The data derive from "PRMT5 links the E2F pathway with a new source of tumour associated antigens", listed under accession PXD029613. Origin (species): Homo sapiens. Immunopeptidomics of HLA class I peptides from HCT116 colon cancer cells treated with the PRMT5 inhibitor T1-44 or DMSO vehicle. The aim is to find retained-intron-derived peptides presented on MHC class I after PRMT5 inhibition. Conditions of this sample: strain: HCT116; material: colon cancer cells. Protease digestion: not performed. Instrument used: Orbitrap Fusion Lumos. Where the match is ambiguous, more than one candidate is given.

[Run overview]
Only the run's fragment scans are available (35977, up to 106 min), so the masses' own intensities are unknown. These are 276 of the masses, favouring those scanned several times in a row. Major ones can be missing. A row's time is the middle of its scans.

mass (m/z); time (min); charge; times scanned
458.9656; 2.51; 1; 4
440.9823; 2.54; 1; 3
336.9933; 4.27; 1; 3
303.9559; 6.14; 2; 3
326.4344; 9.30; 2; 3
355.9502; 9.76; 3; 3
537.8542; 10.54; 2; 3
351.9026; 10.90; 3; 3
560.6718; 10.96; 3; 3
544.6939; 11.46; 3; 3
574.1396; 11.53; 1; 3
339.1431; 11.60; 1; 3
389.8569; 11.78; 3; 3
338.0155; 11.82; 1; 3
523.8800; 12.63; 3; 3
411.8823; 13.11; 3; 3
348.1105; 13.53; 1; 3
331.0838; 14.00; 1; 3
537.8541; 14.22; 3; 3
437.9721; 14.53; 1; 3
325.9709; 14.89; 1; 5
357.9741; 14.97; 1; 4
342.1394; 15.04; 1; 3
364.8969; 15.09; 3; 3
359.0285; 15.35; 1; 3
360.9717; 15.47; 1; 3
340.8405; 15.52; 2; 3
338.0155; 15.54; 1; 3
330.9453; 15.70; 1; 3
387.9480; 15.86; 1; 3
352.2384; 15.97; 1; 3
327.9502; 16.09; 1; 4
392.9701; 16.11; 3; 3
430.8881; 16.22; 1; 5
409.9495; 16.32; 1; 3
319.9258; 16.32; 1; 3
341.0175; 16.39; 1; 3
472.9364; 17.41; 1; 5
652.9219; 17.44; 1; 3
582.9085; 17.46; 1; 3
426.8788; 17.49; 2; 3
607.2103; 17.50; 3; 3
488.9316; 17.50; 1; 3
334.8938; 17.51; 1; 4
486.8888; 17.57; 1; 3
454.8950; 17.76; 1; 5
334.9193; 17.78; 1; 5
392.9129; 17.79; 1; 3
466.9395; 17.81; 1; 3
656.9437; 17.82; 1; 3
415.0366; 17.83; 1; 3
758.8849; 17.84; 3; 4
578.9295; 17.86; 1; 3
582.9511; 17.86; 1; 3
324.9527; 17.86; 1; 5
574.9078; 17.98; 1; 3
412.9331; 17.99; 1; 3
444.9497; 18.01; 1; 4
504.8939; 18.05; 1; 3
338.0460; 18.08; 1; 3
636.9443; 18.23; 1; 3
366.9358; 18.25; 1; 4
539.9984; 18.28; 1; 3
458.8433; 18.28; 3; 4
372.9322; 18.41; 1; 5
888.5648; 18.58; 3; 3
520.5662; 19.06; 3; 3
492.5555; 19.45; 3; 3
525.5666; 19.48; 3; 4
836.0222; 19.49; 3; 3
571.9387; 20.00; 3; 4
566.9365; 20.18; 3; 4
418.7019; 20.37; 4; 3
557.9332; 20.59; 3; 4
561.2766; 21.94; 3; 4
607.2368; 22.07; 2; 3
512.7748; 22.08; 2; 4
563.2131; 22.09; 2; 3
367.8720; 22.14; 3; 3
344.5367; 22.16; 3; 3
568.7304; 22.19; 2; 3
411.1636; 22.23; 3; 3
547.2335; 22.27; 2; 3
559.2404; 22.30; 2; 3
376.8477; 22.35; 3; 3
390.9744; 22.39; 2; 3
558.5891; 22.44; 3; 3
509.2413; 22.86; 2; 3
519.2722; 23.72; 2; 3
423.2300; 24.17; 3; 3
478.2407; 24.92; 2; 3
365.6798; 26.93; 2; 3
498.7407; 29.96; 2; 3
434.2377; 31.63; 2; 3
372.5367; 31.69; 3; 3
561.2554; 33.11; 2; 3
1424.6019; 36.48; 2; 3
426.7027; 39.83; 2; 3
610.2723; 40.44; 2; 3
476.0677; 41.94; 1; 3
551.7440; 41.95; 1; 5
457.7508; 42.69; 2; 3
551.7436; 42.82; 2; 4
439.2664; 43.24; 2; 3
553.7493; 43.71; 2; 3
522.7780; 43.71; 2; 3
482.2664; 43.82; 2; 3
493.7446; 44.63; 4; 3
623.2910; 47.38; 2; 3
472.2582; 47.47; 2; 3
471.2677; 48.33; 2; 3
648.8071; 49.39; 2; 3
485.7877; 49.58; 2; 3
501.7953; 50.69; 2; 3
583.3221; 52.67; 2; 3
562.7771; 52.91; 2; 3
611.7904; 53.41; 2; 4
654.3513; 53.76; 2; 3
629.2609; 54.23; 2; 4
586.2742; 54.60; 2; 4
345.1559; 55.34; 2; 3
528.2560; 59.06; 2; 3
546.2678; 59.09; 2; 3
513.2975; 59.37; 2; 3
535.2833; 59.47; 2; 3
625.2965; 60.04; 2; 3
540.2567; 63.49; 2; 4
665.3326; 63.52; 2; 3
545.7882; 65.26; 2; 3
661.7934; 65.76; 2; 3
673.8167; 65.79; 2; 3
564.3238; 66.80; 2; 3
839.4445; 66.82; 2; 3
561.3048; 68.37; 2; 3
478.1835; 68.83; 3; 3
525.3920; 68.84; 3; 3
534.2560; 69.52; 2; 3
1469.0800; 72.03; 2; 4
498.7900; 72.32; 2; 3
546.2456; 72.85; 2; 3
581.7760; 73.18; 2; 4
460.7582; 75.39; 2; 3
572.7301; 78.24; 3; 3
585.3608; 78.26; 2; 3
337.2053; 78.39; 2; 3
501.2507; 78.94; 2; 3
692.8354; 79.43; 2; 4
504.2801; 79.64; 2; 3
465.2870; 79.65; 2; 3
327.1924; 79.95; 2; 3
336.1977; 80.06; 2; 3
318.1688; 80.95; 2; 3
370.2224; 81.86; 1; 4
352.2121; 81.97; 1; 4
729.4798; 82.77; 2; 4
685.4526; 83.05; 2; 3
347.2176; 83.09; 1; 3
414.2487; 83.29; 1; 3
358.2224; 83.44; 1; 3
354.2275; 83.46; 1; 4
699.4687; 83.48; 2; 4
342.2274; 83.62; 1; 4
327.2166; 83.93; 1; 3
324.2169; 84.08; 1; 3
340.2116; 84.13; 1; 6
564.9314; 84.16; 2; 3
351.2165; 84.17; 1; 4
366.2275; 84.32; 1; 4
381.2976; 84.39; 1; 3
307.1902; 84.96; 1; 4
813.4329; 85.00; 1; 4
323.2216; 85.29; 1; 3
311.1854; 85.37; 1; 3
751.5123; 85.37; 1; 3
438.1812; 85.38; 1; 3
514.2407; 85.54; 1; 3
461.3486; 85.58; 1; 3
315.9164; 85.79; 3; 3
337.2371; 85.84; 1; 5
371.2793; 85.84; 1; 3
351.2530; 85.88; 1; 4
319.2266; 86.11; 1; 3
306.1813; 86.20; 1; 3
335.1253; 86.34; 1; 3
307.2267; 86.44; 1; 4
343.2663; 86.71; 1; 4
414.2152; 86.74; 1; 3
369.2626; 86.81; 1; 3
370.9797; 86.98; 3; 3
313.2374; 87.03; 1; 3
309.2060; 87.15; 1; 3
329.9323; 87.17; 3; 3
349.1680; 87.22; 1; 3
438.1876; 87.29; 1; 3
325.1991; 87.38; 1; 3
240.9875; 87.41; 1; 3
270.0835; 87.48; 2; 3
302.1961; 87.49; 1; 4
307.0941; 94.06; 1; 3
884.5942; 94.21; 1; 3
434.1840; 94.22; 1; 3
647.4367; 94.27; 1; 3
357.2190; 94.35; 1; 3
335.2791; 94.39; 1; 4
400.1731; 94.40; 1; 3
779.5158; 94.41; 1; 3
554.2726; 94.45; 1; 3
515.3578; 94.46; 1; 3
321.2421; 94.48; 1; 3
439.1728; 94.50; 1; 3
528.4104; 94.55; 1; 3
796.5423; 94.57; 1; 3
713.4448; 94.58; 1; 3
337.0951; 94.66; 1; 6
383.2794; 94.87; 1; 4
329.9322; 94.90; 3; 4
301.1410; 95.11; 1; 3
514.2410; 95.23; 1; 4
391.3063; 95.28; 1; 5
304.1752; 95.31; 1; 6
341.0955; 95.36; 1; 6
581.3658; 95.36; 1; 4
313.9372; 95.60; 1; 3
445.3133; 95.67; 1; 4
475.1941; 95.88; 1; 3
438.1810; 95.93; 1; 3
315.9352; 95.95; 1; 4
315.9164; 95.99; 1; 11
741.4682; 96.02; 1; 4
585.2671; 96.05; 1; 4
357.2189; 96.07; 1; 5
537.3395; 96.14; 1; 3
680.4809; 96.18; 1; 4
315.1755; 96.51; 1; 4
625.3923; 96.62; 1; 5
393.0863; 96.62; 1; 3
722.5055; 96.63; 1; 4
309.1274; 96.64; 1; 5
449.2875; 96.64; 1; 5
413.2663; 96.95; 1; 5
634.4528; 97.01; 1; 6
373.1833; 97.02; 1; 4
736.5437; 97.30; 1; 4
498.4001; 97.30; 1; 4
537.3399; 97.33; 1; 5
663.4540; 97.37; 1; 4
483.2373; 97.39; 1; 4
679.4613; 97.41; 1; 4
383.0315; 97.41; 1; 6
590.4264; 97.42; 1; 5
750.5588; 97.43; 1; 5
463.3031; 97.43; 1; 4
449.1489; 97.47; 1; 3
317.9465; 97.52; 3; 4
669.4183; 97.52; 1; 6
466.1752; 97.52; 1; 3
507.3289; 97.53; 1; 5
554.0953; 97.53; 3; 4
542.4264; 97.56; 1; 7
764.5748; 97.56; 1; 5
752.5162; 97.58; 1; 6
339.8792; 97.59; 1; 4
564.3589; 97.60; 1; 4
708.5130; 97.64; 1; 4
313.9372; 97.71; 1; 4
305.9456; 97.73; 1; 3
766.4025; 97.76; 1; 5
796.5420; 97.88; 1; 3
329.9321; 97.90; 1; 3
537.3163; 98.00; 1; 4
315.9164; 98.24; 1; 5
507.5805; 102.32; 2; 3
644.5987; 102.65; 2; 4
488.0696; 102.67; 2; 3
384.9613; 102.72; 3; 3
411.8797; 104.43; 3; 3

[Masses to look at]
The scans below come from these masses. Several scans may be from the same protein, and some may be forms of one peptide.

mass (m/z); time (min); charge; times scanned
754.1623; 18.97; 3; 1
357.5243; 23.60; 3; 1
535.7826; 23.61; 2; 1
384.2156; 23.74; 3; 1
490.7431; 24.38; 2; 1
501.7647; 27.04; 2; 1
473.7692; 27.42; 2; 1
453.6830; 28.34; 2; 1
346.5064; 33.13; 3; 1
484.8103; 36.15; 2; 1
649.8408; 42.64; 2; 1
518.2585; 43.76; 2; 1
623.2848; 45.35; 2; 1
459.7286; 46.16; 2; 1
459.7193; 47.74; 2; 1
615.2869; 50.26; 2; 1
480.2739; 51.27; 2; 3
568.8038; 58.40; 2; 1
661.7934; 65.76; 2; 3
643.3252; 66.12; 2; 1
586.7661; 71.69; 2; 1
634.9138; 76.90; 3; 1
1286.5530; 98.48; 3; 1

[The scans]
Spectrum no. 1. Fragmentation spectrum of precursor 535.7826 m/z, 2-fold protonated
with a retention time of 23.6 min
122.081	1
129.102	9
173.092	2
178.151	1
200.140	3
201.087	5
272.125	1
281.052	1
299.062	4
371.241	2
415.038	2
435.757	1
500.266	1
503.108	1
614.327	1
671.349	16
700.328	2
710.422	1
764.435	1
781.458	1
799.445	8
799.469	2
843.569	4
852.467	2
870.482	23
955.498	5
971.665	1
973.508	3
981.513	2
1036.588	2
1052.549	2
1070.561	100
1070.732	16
Peak annotations:
- 371.241: y3
- 614.327: y5
- 671.349: y6
- 799.445: y7
- 870.482: y8
- 500.266: y9++
- 201.087: b2
- 272.125: b3
- 700.328: b7
- 955.498: b9
- 852.467: y8-H2O
- 981.513: y9-H2O
- 173.092: a2
- 1070.561: parent
Best candidate: AEAKGNEVRP
Confidence in the match: 0.99
Protein: X-box-binding protein 1 (XBP1, P17861)

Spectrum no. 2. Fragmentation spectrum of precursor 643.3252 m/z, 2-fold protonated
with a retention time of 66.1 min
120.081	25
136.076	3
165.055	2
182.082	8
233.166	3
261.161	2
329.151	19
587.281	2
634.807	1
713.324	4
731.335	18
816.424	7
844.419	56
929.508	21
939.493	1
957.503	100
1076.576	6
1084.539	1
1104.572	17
Peak annotations:
- 182.082: y1
- 329.151: y2
- 587.281: b5
- 731.335: b7
- 844.419: b8
- 957.503: b9
- 1104.572: b10
- 713.324: b7-H2O
- 939.493: b9-H2O
- 816.424: a8
- 929.508: a9
- 1076.576: a10
- 634.807: parent-NH3++
- 233.166: int. LF-CO
- 261.161: int. LF
- 120.081: immonium F
- 136.076: immonium Y
Best candidate: RTEAESGLLFY
Confidence in the match: 0.99
Protein: Laminin subunit alpha-2 (LAMA2, P24043)

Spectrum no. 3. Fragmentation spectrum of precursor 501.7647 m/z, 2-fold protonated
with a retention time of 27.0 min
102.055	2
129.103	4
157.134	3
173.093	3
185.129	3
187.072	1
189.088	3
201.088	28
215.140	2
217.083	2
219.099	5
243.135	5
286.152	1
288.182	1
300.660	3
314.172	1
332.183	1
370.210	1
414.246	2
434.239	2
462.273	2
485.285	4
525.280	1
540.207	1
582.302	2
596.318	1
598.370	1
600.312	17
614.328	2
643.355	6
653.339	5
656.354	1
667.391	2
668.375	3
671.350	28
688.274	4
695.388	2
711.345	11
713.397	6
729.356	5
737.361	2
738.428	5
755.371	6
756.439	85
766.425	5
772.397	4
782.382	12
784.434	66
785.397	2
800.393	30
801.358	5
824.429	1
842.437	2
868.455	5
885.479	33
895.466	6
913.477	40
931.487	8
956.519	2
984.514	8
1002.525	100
Peak annotations:
- 219.099: y2
- 332.183: y3
- 286.152: b2
- 414.246: b3
- 485.285: b4
- 600.312: b5
- 300.660: b5++
- 671.350: b6
- 784.434: b7
- 913.477: b8
- 201.088: y2-H2O
- 314.172: y3-H2O
- 582.302: b5-H2O
- 653.339: b6-H2O
- 766.425: b7-H2O
- 895.466: b8-H2O
- 643.355: a6
- 756.439: a7
- 885.479: a8
- 1002.525: parent
- 102.055: immonium E
Best candidate: REKADALEA
Confidence in the match: 0.99
Protein: Bromodomain adjacent to zinc finger domain protein 1A (BAZ1A, Q9NRL2)

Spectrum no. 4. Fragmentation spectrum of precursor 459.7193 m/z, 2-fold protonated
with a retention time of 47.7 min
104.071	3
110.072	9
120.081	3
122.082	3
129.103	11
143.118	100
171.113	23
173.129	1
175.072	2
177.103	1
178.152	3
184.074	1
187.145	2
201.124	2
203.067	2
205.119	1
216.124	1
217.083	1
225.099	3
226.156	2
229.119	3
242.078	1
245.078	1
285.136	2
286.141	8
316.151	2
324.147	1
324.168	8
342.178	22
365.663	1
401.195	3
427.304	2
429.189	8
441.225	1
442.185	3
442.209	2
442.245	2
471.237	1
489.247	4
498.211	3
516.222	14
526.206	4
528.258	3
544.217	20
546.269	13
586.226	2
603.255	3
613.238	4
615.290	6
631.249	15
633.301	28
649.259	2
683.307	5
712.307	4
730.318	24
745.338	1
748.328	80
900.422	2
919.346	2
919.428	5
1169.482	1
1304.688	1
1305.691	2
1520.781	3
Peak annotations:
- 205.119: y2
- 342.178: y3
- 489.247: y4
- 546.269: y5
- 633.301: y6
- 748.328: y7
- 171.113: b2
- 286.141: b3
- 324.168: y3-H2O
- 471.237: y4-H2O
- 528.258: y5-H2O
- 615.290: y6-H2O
- 730.318: y7-H2O
- 365.663: y7-H2O++
- 143.118: a2
- 175.072: int. DS-CO
- 201.124: int. LD-CO
- 203.067: int. DS
- 225.099: int. HS
- 229.119: int. LD
- 285.136: int. FH
- 316.151: int. LDS
- 429.189: int. SGFH
- 110.072: immonium H
- 120.081: immonium F
Best candidate: GLDSGFHSV
Confidence in the match: 0.99
Protein: Leucine-rich repeat and calponin homology domain-containing protein 4 (LRCH4, O75427)

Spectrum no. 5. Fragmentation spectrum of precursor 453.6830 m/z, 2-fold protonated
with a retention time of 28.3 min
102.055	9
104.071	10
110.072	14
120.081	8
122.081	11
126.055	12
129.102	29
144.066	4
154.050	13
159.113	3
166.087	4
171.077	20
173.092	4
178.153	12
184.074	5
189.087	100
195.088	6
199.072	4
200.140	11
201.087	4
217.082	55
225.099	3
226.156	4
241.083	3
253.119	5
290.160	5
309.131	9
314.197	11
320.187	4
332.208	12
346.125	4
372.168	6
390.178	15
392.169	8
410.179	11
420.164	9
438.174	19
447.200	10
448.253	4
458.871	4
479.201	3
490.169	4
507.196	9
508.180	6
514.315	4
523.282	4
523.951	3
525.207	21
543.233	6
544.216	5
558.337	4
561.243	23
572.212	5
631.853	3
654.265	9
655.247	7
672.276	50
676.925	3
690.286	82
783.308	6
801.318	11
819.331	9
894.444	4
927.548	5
Peak annotations:
- 166.087: y1
- 253.119: y2
- 390.178: y3
- 447.200: y4
- 561.243: y5
- 690.286: y6
- 819.331: y7
- 217.082: b2
- 346.125: b3
- 372.168: y3-H2O
- 543.233: y5-H2O
- 544.216: y5-NH3
- 672.276: y6-H2O
- 801.318: y7-H2O
- 199.072: b2-H2O
- 189.087: a2
- 195.088: int. GH
- 225.099: int. HS
- 309.131: int. NGH
- 438.174: int. ENGH
- 102.055: immonium E
- 110.072: immonium H
- 120.081: immonium F
Best candidate: SEENGHSF
Confidence in the match: 0.99
Protein: HBS1-like protein (HBS1L, Q9Y450)

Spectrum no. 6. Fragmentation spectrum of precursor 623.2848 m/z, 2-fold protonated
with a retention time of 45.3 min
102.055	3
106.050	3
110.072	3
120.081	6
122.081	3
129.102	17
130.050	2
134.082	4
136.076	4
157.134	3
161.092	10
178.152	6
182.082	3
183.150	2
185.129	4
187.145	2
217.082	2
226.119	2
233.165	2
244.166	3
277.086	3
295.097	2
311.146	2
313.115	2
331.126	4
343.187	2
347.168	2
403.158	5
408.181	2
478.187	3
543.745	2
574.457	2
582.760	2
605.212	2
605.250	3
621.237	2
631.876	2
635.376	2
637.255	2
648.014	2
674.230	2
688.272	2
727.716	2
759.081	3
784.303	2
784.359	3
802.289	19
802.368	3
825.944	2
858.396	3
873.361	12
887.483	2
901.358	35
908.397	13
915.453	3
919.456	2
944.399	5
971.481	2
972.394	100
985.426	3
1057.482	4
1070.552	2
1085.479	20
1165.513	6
Peak annotations:
- 161.092: y2
- 277.086: b2
- 674.230: b5
- 802.289: b6
- 901.358: b7
- 972.394: b8
- 1085.479: b9
- 908.397: b8-CH4SO
- 478.187: b8-NH3++
- 873.361: a7
- 944.399: a8
- 1057.482: a9
- 157.134: int. AI-CO
- 185.129: int. AI
- 102.055: immonium E
- 110.072: immonium H
Best candidate: M[+15.9949]EEMHQVAIAA
Confidence in the match: 0.85
Lower-ranked matches: MEEM[+15.9949]HQVAIAA (0.10)
The fragments leave the site open.
Protein: Nuclear pore complex protein Nup85 (NUP85, Q9BW27)

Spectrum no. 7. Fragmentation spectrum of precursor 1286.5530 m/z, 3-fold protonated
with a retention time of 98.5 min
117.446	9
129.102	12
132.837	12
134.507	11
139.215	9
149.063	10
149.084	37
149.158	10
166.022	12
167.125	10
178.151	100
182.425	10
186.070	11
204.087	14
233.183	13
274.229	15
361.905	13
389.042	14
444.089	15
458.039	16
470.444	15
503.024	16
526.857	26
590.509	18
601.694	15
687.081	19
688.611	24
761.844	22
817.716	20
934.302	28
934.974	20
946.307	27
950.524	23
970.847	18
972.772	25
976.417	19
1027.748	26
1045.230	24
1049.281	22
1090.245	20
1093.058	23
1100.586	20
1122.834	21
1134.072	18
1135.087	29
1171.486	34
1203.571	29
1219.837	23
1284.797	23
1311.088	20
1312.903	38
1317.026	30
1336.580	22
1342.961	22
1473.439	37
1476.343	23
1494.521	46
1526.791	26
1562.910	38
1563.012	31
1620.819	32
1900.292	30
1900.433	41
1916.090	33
Peak annotations: no ion series assigned
Best candidate: unknown

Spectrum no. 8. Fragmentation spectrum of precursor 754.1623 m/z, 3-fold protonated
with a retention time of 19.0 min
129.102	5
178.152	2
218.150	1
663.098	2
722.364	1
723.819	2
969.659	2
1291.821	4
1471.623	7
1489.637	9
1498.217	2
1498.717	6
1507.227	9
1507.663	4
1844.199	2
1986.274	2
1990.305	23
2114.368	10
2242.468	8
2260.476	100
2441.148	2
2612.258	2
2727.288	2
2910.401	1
Peak annotations:
- 969.659: y9
- 1990.305: y19
- 1291.821: b13
- 1986.274: b20
- 2114.368: b21
- 129.102: y1-H2O
- 2260.476: parent
Best candidate: AAKPKTAKPKAAKPKKAAAKKK
Confidence in the match: 0.50
Lower-ranked matches: KAAKPKTAKPKAAKPKKAAAKK (0.10); something unlisted (0.40)
The evidence is split between these peptides.

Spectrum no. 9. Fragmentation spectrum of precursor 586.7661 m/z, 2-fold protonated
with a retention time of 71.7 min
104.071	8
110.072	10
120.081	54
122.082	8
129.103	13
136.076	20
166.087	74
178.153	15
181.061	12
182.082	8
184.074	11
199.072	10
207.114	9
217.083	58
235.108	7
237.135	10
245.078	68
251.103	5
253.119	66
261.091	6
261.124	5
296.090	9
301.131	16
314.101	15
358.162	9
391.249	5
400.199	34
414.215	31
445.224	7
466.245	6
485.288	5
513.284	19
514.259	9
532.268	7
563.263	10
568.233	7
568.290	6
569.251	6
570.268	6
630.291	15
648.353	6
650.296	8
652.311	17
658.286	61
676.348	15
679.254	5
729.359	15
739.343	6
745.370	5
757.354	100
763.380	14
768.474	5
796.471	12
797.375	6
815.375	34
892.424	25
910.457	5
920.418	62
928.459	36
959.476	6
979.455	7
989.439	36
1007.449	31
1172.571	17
Peak annotations:
- 166.087: y1
- 253.119: y2
- 652.311: y5
- 815.375: y6
- 928.459: y7
- 245.078: b2
- 358.162: b3
- 658.286: b5
- 757.354: b6
- 920.418: b7
- 1007.449: b8
- 235.108: y2-H2O
- 910.457: y7-H2O
- 739.343: b6-H2O
- 989.439: b8-H2O
- 217.083: a2
- 630.291: a5
- 729.359: a6
- 892.424: a7
- 979.455: a8
- 237.135: int. HV
- 251.103: int. YS
- 301.131: int. YH
- 400.199: int. YHV
- 414.215: int. IYH
- 513.284: int. IYHV
- 563.263: int. YHVY
- 110.072: immonium H
- 120.081: immonium F
- 136.076: immonium Y
Best candidate: DEIYHVYSF
Confidence in the match: 0.99
Protein: N-terminal Xaa-Pro-Lys N-methyltransferase 1 (NTMT1, Q9BV86)

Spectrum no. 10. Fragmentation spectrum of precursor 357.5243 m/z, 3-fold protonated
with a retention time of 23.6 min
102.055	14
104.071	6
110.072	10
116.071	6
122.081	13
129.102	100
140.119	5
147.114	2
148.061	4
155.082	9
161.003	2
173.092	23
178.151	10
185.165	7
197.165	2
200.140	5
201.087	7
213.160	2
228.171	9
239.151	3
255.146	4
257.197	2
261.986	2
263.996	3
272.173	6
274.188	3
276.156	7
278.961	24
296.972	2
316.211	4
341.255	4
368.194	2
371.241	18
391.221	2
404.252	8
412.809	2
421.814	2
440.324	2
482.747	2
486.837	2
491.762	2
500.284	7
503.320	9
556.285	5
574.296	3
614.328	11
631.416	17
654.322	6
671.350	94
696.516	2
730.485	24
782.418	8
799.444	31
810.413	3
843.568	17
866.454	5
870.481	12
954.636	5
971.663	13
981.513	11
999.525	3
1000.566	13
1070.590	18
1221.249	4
The same neutral mass as scan 1, in a different charge state and at about the same time. Shared peaks include scan 1's b2, y3, y5, y6, y7 and y8.
Peak annotations:
- 116.071: y1
- 272.173: y2
- 371.241: y3
- 500.284: y4
- 614.328: y5
- 671.350: y6
- 799.444: y7
- 870.481: y8
- 999.525: y9
- 201.087: b2
- 255.146: y2-NH3
- 654.322: y6-NH3
- 782.418: y7-NH3
- 391.221: y7-H2O++
- 981.513: y9-H2O
- 173.092: a2
- 102.055: immonium E
Best candidate: AEAKGNEVRP
Confidence in the match: 0.99
Protein: X-box-binding protein 1 (XBP1, P17861)

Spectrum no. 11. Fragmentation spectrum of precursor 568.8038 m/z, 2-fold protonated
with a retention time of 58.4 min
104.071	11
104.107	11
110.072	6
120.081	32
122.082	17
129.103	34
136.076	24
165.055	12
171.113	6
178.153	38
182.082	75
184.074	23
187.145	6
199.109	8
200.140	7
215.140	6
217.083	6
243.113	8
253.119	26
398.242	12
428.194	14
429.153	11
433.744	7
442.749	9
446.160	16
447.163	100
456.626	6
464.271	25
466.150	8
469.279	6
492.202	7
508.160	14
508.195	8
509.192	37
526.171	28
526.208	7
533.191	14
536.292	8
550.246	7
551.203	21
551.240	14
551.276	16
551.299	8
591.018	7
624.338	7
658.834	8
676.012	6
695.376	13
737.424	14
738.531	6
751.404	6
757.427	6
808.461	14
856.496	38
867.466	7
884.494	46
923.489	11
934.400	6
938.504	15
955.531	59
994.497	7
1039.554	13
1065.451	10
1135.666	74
Peak annotations:
- 182.082: y1
- 253.119: y2
- 867.466: y7
- 938.504: y8
- 1039.554: y9
- 199.109: b2
- 398.242: b4
- 624.338: b6
- 737.424: b7
- 884.494: b8
- 442.749: b8++
- 955.531: b9
- 433.744: b8-H2O++
- 171.113: a2
- 856.496: a8
- 120.081: immonium F
- 136.076: immonium Y
Best candidate: PTAKPELFAY
Confidence in the match: 0.99
Protein: RNA-binding protein 25 (RBM25, P49756)

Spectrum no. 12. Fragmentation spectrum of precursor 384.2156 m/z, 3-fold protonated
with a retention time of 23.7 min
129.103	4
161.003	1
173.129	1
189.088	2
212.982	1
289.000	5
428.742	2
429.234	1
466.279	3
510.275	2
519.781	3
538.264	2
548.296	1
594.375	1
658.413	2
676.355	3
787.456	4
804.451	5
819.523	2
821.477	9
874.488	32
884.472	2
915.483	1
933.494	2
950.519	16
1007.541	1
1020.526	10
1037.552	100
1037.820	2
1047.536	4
Peak annotations:
- 821.477: y6
- 950.519: y7
- 1037.552: y8
- 548.296: y4-NH3
- 676.355: y5-NH3
- 804.451: y6-NH3
- 933.494: y7-NH3
- 1020.526: y8-NH3
- 510.275: y8-H2O++
- 173.129: a2
Best candidate: LSEKQRARY
Confidence in the match: 0.90
Protein: Histone-lysine N-methyltransferase NSD2 (NSD2, O96028)

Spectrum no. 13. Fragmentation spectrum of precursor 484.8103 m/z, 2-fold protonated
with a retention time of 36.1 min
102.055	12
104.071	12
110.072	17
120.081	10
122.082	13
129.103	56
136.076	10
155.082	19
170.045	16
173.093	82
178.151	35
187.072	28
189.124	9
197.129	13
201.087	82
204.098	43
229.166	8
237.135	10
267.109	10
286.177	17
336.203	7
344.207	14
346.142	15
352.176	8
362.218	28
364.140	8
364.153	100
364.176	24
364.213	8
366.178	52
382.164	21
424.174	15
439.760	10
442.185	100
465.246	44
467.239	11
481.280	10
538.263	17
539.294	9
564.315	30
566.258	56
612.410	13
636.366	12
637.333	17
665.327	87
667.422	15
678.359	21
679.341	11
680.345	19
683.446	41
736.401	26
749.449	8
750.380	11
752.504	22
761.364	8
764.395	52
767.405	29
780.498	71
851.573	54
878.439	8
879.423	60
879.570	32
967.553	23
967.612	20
Peak annotations:
- 189.124: y2
- 286.177: y3
- 612.410: b5
- 683.446: b6
- 780.498: b7
- 879.570: b8
- 752.504: a7
- 851.573: a8
- 102.055: immonium E
Best candidate: KEKLIAPVA
Confidence in the match: 0.90
Protein: L-lactate dehydrogenase B chain (LDHB, P07195)
Another precursor seems to contribute: AEVEHVVNA (2+, m/z 484.25): b2 201.087, y2 204.098, y5 539.294, b5 566.258, b6 665.327, b7 764.395, y7 767.405, b8 878.439

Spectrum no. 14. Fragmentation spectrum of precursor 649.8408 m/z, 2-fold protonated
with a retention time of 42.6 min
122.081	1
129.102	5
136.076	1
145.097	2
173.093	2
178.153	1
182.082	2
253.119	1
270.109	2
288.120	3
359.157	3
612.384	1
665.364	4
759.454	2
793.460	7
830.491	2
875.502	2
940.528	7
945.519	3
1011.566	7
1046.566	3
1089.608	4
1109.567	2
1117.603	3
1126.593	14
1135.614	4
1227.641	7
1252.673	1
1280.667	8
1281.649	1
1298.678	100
Peak annotations:
- 182.082: y1
- 253.119: y2
- 665.364: y6
- 793.460: y7
- 940.528: y8
- 1011.566: y9
- 1126.593: y10
- 1227.641: y11
- 173.093: b2
- 288.120: b3
- 359.157: b4
- 875.502: b8
- 1046.566: b10
- 1117.603: b11
- 1109.567: y10-NH3
- 270.109: b3-H2O
- 145.097: a2
- 1089.608: a11
- 1298.678: parent
- 136.076: immonium Y
Best candidate: ATDAFKKIGNAY
Confidence in the match: 0.99
Protein: DnaJ homolog subfamily B member 14 (DNAJB14, Q8TBM8)

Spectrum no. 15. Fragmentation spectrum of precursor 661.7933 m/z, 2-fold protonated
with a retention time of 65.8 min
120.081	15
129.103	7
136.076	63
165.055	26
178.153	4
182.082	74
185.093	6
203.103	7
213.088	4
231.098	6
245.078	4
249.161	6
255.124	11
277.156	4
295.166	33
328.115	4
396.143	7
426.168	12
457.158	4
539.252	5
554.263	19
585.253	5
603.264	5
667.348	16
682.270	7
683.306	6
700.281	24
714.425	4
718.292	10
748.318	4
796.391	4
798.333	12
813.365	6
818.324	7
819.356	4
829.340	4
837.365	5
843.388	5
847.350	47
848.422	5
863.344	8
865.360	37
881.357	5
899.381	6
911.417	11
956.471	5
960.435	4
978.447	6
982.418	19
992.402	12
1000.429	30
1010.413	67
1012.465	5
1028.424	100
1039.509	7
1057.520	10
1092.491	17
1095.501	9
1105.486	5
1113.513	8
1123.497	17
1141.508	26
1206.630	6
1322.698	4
Peak annotations:
- 182.082: y1
- 295.166: y2
- 848.422: y6
- 1092.491: y8
- 231.098: b2
- 603.264: b5
- 718.292: b6
- 865.360: b7
- 1028.424: b8
- 1141.508: b9
- 277.156: y2-H2O
- 960.435: y7-NH3
- 213.088: b2-H2O
- 328.115: b3-H2O
- 457.158: b4-H2O
- 585.253: b5-H2O
- 700.281: b6-H2O
- 847.350: b7-H2O
- 1010.413: b8-H2O
- 1123.497: b9-H2O
- 203.103: a2
- 837.365: a7
- 1000.429: a8
- 1113.513: a9
- 245.078: int. DE
- 426.168: int. DFY
- 539.252: int. DFYL
- 554.263: int. KDFY
- 120.081: immonium F
- 136.076: immonium Y
Best candidate: ETDEKDFYLY
Confidence in the match: 0.99
Protein: ATP-dependent RNA helicase DDX24 (DDX24, Q9GZR7)

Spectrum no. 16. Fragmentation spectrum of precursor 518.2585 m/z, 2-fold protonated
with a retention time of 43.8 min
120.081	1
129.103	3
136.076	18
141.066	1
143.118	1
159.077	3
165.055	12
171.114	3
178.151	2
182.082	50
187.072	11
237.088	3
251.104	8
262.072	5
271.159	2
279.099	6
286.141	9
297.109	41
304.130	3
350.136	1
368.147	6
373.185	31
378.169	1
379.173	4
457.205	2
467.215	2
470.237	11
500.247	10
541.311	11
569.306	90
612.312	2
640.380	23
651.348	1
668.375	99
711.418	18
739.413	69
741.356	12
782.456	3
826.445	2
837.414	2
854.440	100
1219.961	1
Peak annotations:
- 182.082: y1
- 297.109: y2
- 368.147: y3
- 467.215: y4
- 373.185: b3
- 470.237: b4
- 569.306: b5
- 668.375: b6
- 739.413: b7
- 854.440: b8
- 279.099: y2-H2O
- 350.136: y3-H2O
- 651.348: b6-NH3
- 837.414: b8-NH3
- 541.311: a5
- 640.380: a6
- 711.418: a7
- 826.445: a8
- 143.118: int. VA-CO
- 159.077: int. AD-CO
- 171.114: int. VA
- 187.072: int. AD
- 286.141: int. VAD
- 136.076: immonium Y
Best candidate: RTDPVVADY
Confidence in the match: 0.99
Protein: Peroxisome proliferator-activated receptor gamma (PPARG, P37231)

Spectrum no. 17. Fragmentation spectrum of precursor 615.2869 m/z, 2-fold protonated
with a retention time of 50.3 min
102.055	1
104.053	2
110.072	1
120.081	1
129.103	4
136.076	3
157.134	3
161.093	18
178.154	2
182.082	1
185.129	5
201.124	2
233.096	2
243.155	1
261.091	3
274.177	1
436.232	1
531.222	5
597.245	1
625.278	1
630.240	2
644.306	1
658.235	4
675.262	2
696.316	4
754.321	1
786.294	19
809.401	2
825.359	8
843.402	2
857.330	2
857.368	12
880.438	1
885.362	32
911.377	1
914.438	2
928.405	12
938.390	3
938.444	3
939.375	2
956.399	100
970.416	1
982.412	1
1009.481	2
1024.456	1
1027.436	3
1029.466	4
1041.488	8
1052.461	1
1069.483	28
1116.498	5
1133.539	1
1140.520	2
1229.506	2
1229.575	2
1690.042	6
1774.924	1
Relative to scan 6, this peptide measures about 16.00 Da lighter. Shared peaks include scan 6's y2. Moved by the same mass: that scan's b2 to 261.091, b5 to 658.235, b6 to 786.294, b7 to 885.362, b8 to 956.399.
Peak annotations:
- 161.093: y2
- 274.177: y3
- 261.091: b2
- 658.235: b5
- 786.294: b6
- 885.362: b7
- 956.399: b8
- 1069.483: b9
- 1140.520: b10
- 938.390: b8-H2O
- 939.375: b8-NH3
- 1052.461: b9-NH3
- 233.096: a2
- 630.240: a5
- 857.368: a7
- 928.405: a8
- 1041.488: a9
- 1229.575: parent
- 157.134: int. AI-CO
- 185.129: int. AI
- 436.232: int. HQVA
- 102.055: immonium E
- 104.053: immonium M
- 110.072: immonium H
Best candidate: MEEMHQVAIAA
Confidence in the match: 0.99
Protein: Nuclear pore complex protein Nup85 (NUP85, Q9BW27)

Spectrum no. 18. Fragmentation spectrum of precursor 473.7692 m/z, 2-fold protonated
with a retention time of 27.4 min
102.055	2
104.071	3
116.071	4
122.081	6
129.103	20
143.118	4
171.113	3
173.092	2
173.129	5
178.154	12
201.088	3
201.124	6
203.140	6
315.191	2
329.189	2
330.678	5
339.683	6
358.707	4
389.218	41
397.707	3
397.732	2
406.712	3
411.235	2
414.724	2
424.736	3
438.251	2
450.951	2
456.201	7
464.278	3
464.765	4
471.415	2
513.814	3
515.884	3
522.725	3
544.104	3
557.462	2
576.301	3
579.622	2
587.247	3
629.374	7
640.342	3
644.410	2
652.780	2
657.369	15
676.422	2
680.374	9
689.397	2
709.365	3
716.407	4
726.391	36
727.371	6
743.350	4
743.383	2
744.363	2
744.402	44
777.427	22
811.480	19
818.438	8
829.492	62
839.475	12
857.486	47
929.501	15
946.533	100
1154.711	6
Peak annotations:
- 203.140: y2
- 689.397: y7
- 818.438: y8
- 657.369: b6
- 329.189: b6++
- 744.402: b7
- 857.486: b8
- 640.342: b6-NH3
- 726.391: b7-H2O
- 727.371: b7-NH3
- 839.475: b8-H2O
- 629.374: a6
- 716.407: a7
- 829.492: a8
- 464.765: parent-H2O++
- 946.533: parent
- 102.055: immonium E
Best candidate: KERSGVSLA
Confidence in the match: 0.99
Protein: Histone H1.4 (H1-4, P10412) (or a close relative)

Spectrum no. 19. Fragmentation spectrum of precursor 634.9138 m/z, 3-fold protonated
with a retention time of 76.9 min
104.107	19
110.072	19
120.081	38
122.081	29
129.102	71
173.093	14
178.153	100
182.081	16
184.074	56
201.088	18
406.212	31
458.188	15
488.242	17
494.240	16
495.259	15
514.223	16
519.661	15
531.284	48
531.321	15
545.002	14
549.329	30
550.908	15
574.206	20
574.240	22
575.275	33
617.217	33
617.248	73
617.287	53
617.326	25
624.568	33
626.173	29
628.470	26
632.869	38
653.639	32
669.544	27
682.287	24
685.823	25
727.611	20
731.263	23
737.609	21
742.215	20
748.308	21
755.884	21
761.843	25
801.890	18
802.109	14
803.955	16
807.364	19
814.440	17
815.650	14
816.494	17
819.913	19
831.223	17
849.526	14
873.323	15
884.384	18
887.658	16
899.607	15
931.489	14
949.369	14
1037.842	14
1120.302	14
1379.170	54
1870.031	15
Peak annotations: no ion series assigned
Best candidate: no reliable match

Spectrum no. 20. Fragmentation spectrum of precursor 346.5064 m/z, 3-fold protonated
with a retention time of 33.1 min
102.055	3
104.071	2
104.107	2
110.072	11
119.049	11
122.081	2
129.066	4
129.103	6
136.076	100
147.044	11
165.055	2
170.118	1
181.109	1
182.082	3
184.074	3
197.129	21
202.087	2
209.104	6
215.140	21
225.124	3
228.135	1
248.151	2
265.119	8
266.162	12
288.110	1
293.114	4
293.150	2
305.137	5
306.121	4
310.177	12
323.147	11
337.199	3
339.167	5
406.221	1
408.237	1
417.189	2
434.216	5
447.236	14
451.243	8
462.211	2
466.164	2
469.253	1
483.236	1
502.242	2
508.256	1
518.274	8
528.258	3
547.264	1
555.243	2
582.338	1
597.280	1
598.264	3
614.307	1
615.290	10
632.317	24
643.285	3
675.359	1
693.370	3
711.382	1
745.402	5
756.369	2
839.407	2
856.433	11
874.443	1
Peak annotations:
- 182.082: y1
- 310.177: y2
- 447.236: y3
- 518.274: y4
- 632.317: y5
- 745.402: y6
- 874.443: y7
- 293.114: b2
- 856.433: b7
- 293.150: y2-NH3
- 615.290: y5-NH3
- 839.407: b7-NH3
- 265.119: a2
- 181.109: int. AH-CO
- 209.104: int. AH
- 228.135: int. IN
- 266.162: int. HK
- 323.147: int. NAH
- 337.199: int. AHK
- 451.243: int. NAHK
- 102.055: immonium E
- 110.072: immonium H
- 136.076: immonium Y
Best candidate: YEINAHKY
Confidence in the match: 0.99
Protein: tRNA N(3)-cytidine methyltransferase METTL2A (METTL2A, Q96IZ6) (or a close relative)

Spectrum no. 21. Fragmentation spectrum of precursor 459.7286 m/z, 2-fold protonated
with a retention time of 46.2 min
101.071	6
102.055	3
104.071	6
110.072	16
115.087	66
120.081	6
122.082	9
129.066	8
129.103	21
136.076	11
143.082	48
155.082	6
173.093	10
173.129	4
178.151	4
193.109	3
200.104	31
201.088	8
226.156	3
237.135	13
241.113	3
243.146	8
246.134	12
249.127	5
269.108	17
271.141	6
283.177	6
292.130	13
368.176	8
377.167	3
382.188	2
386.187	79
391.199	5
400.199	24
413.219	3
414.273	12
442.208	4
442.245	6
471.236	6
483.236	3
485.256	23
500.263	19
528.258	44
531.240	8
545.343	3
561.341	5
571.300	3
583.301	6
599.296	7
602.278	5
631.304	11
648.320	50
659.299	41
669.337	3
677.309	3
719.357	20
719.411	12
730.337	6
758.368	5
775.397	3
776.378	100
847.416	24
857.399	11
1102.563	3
Peak annotations:
- 249.127: y2
- 386.187: y3
- 485.256: y4
- 648.320: y5
- 719.357: y6
- 776.378: y7
- 847.416: y8
- 143.082: b2
- 200.104: b3
- 271.141: b4
- 368.176: y3-H2O
- 115.087: a2
- 243.146: a4
- 101.071: int. AG-CO
- 129.066: int. AG
- 237.135: int. VH
- 241.113: int. HM-CO
- 269.108: int. HM
- 292.130: int. GAY
- 391.199: int. GAYV
- 400.199: int. YVH
- 471.236: int. AYVH
- 531.240: int. YVHM
- 110.072: immonium H
- 136.076: immonium Y
Best candidate: AAGAYVHMV
Confidence in the match: 0.99
Protein: Bax inhibitor 1 (TMBIM6, P55061)

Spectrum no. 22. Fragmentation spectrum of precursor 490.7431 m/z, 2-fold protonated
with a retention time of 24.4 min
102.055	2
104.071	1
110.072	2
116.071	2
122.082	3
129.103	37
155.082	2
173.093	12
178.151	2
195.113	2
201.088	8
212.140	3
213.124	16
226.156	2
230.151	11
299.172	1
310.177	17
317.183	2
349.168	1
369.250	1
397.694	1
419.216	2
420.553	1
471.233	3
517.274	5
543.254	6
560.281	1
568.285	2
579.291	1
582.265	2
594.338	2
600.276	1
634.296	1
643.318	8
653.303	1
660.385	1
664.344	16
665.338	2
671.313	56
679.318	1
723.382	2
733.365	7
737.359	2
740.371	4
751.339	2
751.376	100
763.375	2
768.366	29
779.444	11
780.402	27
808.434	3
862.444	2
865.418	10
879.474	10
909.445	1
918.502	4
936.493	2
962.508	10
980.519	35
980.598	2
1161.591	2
Peak annotations:
- 116.071: y1
- 213.124: y2
- 310.177: y3
- 594.338: y5
- 723.382: y6
- 780.402: y7
- 909.445: y8
- 201.088: b2
- 543.254: b5
- 671.313: b6
- 768.366: b7
- 865.418: b8
- 195.113: y2-H2O
- 763.375: y7-NH3
- 653.303: b6-H2O
- 751.339: b7-NH3
- 173.093: a2
- 643.318: a6
- 740.371: a7
- 471.233: int. GERQ
- 102.055: immonium E
Best candidate: AEGERQPPP
Confidence in the match: 0.99
Protein: Serine/threonine-protein phosphatase 2A activator (PTPA, Q15257)

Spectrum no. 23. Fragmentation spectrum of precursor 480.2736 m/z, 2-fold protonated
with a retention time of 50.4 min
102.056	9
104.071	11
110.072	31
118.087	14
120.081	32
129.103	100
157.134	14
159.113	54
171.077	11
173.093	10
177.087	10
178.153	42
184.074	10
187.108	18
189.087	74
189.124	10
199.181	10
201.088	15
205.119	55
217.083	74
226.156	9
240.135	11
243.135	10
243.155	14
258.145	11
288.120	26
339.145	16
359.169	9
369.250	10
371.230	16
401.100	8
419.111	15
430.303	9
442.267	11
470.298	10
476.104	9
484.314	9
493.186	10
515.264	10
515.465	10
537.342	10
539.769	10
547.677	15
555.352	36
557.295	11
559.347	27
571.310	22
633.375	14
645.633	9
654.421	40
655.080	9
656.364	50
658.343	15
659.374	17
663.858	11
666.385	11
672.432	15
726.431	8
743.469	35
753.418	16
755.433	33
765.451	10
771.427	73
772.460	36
Peak annotations:
- 189.124: y2
- 430.303: y4
- 559.347: y5
- 672.432: y6
- 743.469: y7
- 217.083: b2
- 288.120: b3
- 658.343: b6
- 771.427: b7
- 654.421: y6-H2O
- 753.418: b7-H2O
- 189.087: a2
- 371.230: int. IEK
- 442.267: int. AIEK
- 470.298: int. EKLV
- 484.314: int. IEKL
- 102.056: immonium E
Best candidate: SEAIEKLVA
Confidence in the match: 0.99
Protein: Serine/threonine-protein phosphatase 2A activator (PTPA, Q15257)

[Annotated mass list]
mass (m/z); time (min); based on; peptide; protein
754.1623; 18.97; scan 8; AAKPKTAKPKAAKPKKAAAKKK (only a guess); -
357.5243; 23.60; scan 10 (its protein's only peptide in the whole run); AEAKGNEVRP; XBP1 (rests on one peptide)
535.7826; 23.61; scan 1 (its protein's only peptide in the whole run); AEAKGNEVRP; XBP1 (rests on one peptide)
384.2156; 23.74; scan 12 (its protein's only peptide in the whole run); LSEKQRARY; NSD2 (rests on one peptide)
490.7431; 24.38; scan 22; AEGERQPPP; PTPA
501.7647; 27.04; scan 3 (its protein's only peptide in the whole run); REKADALEA; BAZ1A (rests on one peptide)
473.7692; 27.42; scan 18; KERSGVSLA; H1-4 (or a close relative)
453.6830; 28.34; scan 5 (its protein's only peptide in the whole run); SEENGHSF; HBS1L (rests on one peptide)
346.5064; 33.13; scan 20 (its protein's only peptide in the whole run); YEINAHKY; METTL2A (or a close relative) (rests on one peptide)
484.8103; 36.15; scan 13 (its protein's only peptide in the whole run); KEKLIAPVA; LDHB (rests on one peptide)
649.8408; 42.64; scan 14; ATDAFKKIGNAY; DNAJB14
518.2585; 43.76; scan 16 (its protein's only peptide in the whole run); RTDPVVADY; PPARG (rests on one peptide)
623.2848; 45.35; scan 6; M[+15.9949]EEMHQVAIAA (site uncertain); NUP85
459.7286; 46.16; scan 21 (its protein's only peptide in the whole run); AAGAYVHMV; TMBIM6 (rests on one peptide)
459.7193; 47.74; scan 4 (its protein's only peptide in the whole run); GLDSGFHSV; LRCH4 (rests on one peptide)
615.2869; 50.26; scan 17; MEEMHQVAIAA; NUP85
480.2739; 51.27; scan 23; SEAIEKLVA; PTPA
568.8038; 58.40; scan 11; PTAKPELFAY; RBM25
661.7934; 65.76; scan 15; ETDEKDFYLY; DDX24
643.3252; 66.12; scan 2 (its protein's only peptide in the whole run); RTEAESGLLFY; LAMA2 (rests on one peptide)
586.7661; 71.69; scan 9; DEIYHVYSF; NTMT1
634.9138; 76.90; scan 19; unlabelled; -
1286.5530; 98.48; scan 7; unlabelled; -

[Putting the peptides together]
- Scans 22 and 23: 2 peptides of Serine/threonine-protein phosphatase 2A activator (PTPA, Q15257). These scans cover residues 2-10 and 106-114 of its 358 residues.